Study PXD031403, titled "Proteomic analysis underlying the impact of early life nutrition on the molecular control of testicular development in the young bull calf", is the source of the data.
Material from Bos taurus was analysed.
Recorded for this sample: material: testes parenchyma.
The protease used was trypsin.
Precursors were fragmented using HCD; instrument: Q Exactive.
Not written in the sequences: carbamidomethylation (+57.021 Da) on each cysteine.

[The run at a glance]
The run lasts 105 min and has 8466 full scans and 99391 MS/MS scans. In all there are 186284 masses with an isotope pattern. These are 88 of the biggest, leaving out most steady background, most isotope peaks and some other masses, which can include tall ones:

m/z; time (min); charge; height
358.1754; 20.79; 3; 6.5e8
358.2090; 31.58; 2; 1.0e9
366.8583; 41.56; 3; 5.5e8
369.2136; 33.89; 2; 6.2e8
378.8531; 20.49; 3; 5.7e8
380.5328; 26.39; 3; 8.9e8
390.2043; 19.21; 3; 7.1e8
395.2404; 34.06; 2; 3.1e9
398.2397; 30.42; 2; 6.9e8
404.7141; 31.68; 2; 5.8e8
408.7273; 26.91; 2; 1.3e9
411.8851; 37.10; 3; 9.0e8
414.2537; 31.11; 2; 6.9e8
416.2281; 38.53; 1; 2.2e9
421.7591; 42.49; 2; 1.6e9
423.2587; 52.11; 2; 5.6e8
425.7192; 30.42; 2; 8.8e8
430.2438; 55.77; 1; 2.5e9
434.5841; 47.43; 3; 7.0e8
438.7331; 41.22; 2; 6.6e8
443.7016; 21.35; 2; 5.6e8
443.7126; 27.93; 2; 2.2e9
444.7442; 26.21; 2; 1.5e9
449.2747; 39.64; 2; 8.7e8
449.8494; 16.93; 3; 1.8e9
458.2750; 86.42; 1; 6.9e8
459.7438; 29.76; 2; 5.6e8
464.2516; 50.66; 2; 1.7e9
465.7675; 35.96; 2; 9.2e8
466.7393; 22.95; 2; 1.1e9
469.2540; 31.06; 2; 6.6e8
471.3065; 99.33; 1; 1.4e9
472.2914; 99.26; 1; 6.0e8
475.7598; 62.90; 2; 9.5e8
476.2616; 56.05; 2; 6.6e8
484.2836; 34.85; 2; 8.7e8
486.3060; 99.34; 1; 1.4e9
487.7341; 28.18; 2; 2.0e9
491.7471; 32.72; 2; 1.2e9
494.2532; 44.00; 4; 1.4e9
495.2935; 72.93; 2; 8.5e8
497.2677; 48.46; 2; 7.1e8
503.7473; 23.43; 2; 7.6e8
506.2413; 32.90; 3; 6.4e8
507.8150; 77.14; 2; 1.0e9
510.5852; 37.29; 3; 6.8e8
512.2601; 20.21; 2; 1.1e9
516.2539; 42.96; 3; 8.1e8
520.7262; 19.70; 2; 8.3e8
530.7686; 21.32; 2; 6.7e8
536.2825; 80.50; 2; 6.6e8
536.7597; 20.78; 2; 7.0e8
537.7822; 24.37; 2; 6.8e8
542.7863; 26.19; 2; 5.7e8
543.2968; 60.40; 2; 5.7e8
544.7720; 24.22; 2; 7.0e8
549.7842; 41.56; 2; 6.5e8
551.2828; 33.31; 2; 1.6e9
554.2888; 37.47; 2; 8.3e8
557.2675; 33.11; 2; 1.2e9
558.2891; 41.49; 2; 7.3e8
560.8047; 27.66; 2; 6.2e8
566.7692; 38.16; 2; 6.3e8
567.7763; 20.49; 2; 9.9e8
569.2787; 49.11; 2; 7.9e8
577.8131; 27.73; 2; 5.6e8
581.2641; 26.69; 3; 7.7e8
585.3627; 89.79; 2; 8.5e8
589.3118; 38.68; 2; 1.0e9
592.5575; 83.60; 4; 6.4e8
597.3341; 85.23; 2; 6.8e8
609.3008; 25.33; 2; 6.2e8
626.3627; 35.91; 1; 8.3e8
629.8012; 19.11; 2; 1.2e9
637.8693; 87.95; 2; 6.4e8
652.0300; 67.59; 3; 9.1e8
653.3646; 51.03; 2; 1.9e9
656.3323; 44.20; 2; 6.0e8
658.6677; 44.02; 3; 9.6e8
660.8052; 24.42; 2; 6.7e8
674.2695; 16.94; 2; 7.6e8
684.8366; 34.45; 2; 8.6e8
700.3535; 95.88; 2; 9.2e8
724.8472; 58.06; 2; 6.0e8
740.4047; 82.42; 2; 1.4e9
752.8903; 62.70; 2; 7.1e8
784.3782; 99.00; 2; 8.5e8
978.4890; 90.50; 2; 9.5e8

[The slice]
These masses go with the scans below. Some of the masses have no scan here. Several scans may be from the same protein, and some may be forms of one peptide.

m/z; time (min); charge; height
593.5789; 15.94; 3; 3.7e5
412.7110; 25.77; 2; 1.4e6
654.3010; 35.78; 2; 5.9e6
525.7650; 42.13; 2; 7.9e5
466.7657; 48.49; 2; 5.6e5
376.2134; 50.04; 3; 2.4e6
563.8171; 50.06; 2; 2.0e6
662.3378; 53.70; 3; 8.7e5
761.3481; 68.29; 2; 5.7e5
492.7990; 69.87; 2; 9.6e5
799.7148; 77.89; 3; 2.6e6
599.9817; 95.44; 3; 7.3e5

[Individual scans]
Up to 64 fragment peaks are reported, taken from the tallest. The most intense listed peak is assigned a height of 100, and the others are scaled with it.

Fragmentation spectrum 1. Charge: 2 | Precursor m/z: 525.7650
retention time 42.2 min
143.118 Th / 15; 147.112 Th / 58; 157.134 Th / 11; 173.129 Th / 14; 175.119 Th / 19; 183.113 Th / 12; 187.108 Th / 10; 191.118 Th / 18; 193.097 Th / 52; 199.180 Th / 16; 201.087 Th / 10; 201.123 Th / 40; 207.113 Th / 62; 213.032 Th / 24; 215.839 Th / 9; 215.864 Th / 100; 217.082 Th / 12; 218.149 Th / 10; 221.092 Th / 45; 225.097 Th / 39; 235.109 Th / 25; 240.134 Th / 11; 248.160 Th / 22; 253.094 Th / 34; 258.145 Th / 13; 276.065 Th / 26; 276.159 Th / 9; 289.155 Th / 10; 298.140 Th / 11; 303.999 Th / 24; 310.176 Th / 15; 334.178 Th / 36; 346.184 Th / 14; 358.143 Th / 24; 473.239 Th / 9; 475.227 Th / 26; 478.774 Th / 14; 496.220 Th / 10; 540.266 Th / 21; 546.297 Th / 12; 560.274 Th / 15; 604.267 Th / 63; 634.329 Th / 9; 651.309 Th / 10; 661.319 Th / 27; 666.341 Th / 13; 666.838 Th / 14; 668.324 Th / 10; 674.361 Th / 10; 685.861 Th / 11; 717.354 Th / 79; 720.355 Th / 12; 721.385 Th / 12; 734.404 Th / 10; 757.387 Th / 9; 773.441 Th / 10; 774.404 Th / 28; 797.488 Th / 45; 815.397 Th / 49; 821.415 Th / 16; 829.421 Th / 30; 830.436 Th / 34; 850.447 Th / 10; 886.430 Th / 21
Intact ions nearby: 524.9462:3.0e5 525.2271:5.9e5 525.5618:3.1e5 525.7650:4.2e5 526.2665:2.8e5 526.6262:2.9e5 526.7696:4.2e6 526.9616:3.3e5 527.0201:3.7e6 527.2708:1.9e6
Best match: GYLLEENGR, confident, 99%
Protein: Fibrillin 3 (FBN3, F1MZD0)
Peak annotations:
175.119 → y1
193.097 → a2
221.092 → b2
334.178 → b3
346.184 → y3
475.227 → y4
604.267 → y5
717.354 → y6
830.436 → y7
Further peaks fit a co-eluting peptide: YAFQYETK (2+, m/z 525.25): y1 147.112, b2 235.109, y2 248.160, y4 540.266, y5 668.324, y6 815.397, y7 886.430

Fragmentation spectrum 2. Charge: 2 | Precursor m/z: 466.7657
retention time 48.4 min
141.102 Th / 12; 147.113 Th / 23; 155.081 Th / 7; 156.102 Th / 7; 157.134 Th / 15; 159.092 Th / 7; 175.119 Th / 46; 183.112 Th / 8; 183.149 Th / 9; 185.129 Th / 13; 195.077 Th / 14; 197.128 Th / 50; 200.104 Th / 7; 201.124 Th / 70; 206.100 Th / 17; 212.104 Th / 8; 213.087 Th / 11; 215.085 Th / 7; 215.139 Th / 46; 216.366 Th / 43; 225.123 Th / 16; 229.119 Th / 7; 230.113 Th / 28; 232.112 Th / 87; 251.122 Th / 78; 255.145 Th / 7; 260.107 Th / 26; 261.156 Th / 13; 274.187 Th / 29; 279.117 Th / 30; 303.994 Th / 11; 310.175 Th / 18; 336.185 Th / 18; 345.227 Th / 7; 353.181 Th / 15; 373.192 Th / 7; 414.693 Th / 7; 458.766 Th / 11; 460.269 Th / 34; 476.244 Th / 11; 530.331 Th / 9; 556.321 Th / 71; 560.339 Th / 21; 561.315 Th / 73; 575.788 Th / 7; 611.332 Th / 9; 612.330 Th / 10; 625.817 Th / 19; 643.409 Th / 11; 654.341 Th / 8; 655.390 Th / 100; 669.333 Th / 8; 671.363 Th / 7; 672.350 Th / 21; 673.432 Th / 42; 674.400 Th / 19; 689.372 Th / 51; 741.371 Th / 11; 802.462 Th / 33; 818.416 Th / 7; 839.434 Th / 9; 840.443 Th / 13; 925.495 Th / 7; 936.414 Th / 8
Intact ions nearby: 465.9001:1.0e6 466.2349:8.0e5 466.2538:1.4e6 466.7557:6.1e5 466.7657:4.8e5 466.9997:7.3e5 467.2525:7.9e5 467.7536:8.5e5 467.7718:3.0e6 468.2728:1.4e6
Best match: CVLVSLNK, probable, 90%
Protein: NudC domain-containing protein 3 (NUDCD3, Q24K01)
Peak annotations:
147.113 → y1
232.112 → a2
260.107 → b2
261.156 → y2
373.192 → b3
560.339 → y5
673.432 → y6
Further peaks fit a co-eluting peptide: ELQTWVR (2+, m/z 466.25): y1 175.119, y2 274.187, y3 460.269, y4 561.315, y5 689.372, y6 802.462

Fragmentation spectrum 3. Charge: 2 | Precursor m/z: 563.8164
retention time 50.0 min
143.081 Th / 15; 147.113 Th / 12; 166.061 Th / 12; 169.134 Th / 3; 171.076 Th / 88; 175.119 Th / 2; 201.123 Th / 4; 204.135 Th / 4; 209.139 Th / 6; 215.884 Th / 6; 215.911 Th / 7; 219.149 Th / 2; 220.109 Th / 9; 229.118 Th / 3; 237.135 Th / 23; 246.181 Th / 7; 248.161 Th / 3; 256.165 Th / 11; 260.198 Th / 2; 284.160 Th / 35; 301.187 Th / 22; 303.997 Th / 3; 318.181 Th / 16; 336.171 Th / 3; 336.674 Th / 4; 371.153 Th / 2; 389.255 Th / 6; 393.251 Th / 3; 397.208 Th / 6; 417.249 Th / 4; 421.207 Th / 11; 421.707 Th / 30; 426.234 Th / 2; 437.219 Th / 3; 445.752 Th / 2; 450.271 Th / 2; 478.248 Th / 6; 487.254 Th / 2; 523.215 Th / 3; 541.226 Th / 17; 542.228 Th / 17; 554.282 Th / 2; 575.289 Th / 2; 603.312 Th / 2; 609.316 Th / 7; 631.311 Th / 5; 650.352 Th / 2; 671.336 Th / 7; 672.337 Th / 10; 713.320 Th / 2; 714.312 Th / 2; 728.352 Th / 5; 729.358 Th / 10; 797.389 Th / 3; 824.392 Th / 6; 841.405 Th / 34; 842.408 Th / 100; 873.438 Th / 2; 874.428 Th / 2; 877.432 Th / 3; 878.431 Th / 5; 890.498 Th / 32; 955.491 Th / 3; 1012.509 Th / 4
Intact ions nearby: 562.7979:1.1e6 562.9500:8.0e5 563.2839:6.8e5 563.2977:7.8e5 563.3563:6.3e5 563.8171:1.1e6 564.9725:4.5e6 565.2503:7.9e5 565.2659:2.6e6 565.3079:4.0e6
Best match: VHPALDAYIK, probable, 90%
Protein: Testis expressed 264 (TEX264, Q32L30)
Peak annotations:
147.113 → y1
209.139 → a2
237.135 → b2
260.198 → y2
445.752 → y8^2+
890.498 → y8

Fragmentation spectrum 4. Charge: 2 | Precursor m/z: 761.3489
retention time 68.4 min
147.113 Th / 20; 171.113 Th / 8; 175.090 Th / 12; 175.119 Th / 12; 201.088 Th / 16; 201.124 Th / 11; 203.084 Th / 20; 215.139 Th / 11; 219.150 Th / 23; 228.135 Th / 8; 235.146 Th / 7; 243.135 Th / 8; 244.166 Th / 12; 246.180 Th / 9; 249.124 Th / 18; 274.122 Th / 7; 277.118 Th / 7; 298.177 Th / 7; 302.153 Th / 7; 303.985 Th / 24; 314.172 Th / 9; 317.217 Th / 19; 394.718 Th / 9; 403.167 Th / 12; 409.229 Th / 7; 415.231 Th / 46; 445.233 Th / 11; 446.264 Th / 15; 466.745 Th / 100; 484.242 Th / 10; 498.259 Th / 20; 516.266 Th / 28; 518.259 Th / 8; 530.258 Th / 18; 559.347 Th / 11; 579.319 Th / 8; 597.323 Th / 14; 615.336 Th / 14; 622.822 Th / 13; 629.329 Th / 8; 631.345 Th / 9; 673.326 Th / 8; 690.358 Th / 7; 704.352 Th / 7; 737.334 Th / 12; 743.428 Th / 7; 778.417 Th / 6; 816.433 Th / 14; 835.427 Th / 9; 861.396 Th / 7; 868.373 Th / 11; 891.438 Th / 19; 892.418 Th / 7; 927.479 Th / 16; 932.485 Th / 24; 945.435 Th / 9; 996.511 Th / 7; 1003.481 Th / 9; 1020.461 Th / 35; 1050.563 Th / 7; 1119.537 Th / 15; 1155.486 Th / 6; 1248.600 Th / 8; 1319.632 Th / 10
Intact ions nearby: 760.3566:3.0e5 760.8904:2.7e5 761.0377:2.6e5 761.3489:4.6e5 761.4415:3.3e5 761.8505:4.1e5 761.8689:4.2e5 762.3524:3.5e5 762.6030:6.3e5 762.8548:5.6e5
Best match: AMAEVEDFVDPNGK, confident, 99%
Protein: Golgi brefeldin A resistant guanine nucleotide exchange factor 1 (GBF1, A0ABI0NXB0)
Peak annotations:
147.113 → y1
175.090 → a2
203.084 → b2
274.122 → b3
403.167 → b4
415.231 → y4
530.258 → y5
629.329 → y6
891.438 → y8
1020.461 → y9
1119.537 → y10
1319.632 → y12

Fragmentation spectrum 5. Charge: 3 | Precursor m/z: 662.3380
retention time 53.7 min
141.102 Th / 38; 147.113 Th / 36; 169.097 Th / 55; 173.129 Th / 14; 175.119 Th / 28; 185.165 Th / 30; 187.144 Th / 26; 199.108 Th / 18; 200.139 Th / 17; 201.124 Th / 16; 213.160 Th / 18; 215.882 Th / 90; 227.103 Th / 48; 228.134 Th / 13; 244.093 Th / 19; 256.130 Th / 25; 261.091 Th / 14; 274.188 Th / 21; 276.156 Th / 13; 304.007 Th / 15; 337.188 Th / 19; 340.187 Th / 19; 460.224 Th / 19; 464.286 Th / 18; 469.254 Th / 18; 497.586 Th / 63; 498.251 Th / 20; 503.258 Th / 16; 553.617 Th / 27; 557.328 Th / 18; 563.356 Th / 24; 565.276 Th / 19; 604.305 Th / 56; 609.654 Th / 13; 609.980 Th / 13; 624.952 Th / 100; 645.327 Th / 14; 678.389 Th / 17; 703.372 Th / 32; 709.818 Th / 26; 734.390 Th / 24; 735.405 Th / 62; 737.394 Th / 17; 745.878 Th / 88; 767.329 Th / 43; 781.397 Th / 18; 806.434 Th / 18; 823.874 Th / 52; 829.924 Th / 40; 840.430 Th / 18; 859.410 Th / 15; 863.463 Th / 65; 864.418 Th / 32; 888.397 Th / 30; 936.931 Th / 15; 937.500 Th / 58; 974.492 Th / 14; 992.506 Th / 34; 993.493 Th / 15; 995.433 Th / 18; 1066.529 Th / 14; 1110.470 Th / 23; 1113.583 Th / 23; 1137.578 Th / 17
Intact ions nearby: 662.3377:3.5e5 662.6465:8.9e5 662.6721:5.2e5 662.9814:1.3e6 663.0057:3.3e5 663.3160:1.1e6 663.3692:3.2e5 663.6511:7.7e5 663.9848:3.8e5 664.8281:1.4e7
Best match: SAPAPAPAGGAAEPSAHLWAR, probable, 90%
Protein: 5'-nucleotidase domain containing 2 (NT5DC2, A0AAA9TTU7)
Peak annotations:
175.119 → y1
228.134 → a3
256.130 → b3
469.254 → y8^2+
745.878 → y15^2+
781.397 → y16^2+
829.924 → y17^2+
937.500 → y8
1137.578 → y10
Further peaks fit a co-eluting peptide: IPEIDSSDMSAHVTSPSGR (3+, m/z 662.65): b3 340.187, y5 503.258, y6 604.305, y7 703.372, y8 840.430

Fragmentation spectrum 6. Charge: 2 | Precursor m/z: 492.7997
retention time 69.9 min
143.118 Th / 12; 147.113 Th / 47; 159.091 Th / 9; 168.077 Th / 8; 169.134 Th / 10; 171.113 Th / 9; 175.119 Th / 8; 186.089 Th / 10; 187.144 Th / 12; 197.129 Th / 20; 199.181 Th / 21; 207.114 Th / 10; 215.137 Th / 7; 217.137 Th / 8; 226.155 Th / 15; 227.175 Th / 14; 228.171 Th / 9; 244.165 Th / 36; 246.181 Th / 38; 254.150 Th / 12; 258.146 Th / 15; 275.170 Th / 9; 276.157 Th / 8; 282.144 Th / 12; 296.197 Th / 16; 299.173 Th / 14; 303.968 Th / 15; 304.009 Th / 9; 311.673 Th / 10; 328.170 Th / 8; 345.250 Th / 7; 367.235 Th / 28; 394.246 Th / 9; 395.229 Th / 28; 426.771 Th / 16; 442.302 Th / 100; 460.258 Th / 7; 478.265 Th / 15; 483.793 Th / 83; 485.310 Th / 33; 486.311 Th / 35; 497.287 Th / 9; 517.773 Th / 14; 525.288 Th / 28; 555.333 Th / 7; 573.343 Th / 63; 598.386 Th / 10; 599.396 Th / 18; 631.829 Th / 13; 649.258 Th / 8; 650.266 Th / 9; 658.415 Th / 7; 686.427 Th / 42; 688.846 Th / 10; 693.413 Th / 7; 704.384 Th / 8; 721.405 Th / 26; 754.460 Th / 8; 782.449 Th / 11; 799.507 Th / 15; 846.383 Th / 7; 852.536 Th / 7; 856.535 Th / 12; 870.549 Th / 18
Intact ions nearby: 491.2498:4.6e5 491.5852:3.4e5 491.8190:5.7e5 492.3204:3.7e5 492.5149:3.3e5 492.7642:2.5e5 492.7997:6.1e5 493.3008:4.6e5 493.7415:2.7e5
Best match: QGLLMPVVK, confident, 99%
Protein: DNA polymerase delta catalytic subunit (POLD1, P28339)
Peak annotations:
143.118 → internal GL-CO
147.113 → y1
168.077 → b2-H2O
169.134 → internal PV-CO
171.113 → internal GL
186.089 → b2
197.129 → internal PV
199.181 → internal LL-CO
227.175 → internal LL
228.171 → y2-H2O
246.181 → y2
282.144 → b3-NH3
296.197 → internal PVV
299.173 → b3
328.170 → internal MPV
345.250 → y3
394.246 → b4-H2O
395.229 → b4-NH3
442.302 → y4
483.793 → precursor-H2O^2+
525.288 → b5-H2O
573.343 → y5
686.427 → y6
721.405 → b7-H2O
799.507 → y7
856.535 → y8

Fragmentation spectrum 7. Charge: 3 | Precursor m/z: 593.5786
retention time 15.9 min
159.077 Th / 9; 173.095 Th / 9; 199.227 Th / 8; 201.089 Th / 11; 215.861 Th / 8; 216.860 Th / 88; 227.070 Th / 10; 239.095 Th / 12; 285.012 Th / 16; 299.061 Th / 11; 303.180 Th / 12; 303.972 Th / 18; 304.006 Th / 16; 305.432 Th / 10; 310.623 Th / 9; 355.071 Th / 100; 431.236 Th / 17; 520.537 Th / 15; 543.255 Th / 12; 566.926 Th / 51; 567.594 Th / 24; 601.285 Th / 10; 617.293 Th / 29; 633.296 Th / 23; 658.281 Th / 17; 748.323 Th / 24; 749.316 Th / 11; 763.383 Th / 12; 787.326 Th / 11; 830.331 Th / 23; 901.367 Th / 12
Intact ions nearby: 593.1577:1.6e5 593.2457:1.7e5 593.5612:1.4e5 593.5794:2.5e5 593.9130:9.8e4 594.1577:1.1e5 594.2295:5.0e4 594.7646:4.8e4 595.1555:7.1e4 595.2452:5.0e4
Best match: DDQRDAEAEDSDQAGR isolated at M+1, probable, 90%
Protein: Pre-mRNA-splicing factor ATP-dependent RNA helicase PRP16 (DHX38, Q17R09)
Peak annotations:
303.180 → y3
431.236 → y4
633.296 → y6
748.323 → y7
830.331 → b7
901.367 → b8

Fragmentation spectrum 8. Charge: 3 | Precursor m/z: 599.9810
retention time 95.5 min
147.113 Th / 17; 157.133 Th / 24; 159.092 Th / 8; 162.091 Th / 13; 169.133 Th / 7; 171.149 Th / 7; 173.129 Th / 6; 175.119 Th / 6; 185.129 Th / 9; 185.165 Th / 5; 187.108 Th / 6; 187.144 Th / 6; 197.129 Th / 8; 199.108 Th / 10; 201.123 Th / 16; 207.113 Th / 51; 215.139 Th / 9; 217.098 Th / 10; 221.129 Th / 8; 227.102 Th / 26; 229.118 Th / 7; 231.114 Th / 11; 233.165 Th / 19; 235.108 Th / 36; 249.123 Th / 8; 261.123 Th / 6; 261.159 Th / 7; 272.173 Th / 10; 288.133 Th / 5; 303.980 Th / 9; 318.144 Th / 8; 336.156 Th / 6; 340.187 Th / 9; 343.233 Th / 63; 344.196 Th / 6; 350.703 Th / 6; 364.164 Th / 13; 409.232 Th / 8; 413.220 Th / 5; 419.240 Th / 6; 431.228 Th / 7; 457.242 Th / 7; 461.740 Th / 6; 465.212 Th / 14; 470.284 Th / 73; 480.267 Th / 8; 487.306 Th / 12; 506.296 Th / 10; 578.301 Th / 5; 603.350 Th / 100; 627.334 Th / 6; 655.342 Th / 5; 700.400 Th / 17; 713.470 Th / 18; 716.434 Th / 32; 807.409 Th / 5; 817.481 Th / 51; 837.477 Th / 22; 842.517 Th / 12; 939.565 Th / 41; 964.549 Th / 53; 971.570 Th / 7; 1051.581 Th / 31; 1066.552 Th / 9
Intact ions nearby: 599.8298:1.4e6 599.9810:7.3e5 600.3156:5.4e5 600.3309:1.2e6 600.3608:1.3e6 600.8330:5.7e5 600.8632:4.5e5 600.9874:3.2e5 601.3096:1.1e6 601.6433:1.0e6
Best match: AIFSALENDPLFAHPR, confident, 99%
Protein: Acyl-coenzyme A oxidase (ACOX3, A0AAA9SE78)
Peak annotations:
157.133 → a2
175.119 → y1
185.129 → b2
272.173 → y2
409.232 → y3
419.240 → y7^2+
480.267 → y4
603.350 → b6
627.334 → y5
807.409 → y14^2+
837.477 → y7
1066.552 → y9
Further peaks fit a co-eluting peptide: FSFTLPYPVK (2+, m/z 599.83): y1 147.113, b2 235.108, y3 343.233, y4 506.296, y6 716.434, y7 817.481, y8 964.549, y9 1051.581

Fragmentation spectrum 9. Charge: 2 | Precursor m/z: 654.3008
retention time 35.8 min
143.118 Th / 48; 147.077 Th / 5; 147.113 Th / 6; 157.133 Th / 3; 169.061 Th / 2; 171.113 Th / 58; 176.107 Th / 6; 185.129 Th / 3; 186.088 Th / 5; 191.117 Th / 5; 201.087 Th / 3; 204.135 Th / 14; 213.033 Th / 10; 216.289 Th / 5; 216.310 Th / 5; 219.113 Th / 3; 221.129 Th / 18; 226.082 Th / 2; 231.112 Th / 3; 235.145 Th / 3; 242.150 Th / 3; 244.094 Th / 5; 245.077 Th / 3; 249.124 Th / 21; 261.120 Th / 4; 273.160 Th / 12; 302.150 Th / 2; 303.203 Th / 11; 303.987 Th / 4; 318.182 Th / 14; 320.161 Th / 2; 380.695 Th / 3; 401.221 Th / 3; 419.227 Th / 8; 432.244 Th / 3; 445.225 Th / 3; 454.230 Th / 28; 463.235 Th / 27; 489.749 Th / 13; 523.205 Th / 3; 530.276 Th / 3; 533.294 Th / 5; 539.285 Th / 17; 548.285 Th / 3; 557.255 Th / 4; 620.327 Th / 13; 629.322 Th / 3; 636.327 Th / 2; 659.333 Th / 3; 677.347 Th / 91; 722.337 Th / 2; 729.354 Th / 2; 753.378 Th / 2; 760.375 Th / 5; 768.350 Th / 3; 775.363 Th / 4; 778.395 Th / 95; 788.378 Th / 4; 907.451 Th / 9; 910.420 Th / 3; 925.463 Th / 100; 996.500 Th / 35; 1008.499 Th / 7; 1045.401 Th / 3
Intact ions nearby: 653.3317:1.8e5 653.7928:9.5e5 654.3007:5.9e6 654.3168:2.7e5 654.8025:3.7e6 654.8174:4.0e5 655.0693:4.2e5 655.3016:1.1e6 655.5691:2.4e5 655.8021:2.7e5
Best match: no peptide assigned

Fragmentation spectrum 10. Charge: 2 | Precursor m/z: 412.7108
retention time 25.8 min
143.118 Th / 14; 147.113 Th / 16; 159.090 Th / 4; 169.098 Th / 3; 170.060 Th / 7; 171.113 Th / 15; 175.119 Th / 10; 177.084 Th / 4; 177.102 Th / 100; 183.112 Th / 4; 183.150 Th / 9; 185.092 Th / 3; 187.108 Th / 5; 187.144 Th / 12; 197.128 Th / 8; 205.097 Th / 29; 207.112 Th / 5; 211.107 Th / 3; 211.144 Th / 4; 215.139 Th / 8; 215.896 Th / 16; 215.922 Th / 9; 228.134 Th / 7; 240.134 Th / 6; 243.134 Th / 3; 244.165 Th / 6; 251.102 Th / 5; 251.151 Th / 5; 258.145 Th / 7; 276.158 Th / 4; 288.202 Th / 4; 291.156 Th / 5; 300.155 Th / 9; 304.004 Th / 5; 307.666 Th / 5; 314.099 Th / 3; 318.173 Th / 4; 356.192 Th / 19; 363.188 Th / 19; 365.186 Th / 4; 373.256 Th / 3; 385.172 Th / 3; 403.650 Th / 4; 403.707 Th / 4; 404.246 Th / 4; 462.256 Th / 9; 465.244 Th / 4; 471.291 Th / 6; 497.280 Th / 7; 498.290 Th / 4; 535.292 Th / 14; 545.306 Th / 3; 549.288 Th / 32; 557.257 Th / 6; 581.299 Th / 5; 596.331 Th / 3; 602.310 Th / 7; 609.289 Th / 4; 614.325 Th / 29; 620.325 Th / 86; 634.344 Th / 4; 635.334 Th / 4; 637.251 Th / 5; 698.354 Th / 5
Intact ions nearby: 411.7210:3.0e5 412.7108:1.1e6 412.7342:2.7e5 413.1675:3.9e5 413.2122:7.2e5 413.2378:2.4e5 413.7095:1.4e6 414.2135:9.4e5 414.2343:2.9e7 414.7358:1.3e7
Best match: GFASVSEK, confident, 99%
Protein: Dynein axonemal assembly factor 10 (DNAAF10, Q29RZ9)
Peak annotations:
147.113 → y1
169.098 → internal SV-H2O
177.102 → a2
187.108 → internal SV
205.097 → b2
258.145 → y2-H2O
276.158 → y2
363.188 → y3
403.707 → precursor-H2O^2+
462.256 → y4
549.288 → y5
602.310 → y6-H2O
620.325 → y6

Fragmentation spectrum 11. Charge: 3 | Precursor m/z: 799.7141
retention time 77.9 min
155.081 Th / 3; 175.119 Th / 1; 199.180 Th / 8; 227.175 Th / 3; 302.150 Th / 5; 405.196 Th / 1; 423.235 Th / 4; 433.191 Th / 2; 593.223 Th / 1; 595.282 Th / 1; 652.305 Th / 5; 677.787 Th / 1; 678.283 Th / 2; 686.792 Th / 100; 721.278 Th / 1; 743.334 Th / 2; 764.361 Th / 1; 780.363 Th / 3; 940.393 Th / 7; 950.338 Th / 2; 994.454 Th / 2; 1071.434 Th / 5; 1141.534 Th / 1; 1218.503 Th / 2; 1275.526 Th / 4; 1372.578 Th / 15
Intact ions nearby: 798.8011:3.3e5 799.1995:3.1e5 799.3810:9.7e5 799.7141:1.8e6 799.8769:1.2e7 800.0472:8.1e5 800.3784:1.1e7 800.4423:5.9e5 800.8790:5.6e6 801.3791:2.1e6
Best match: FHVGPYGETGPLFTESCSVSPK isolated at M+1, possible, 60%
Protein: Testis expressed 264 (TEX264, Q32L30), if the peptide is right
Peak annotations:
764.361 → y7
994.454 → y9
1141.534 → y10

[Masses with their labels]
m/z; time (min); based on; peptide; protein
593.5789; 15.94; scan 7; DDQRDAEAEDSDQAGR isolated at M+1; DHX38
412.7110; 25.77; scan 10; GFASVSEK; DNAAF10
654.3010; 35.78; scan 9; unlabelled; -
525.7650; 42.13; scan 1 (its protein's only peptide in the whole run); GYLLEENGR; FBN3 (rests on one peptide)
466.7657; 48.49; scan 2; CVLVSLNK; NUDCD3
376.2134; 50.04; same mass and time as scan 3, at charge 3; VHPALDAYIK; TEX264
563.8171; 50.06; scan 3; VHPALDAYIK; TEX264
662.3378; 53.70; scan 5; SAPAPAPAGGAAEPSAHLWAR; NT5DC2
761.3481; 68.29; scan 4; AMAEVEDFVDPNGK; GBF1
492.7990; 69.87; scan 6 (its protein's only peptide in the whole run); QGLLMPVVK; POLD1 (rests on one peptide)
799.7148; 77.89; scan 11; FHVGPYGETGPLFTESCSVSPK isolated at M+1 (uncertain); TEX264, if the peptide is right
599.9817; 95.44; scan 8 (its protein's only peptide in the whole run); AIFSALENDPLFAHPR; ACOX3 (rests on one peptide)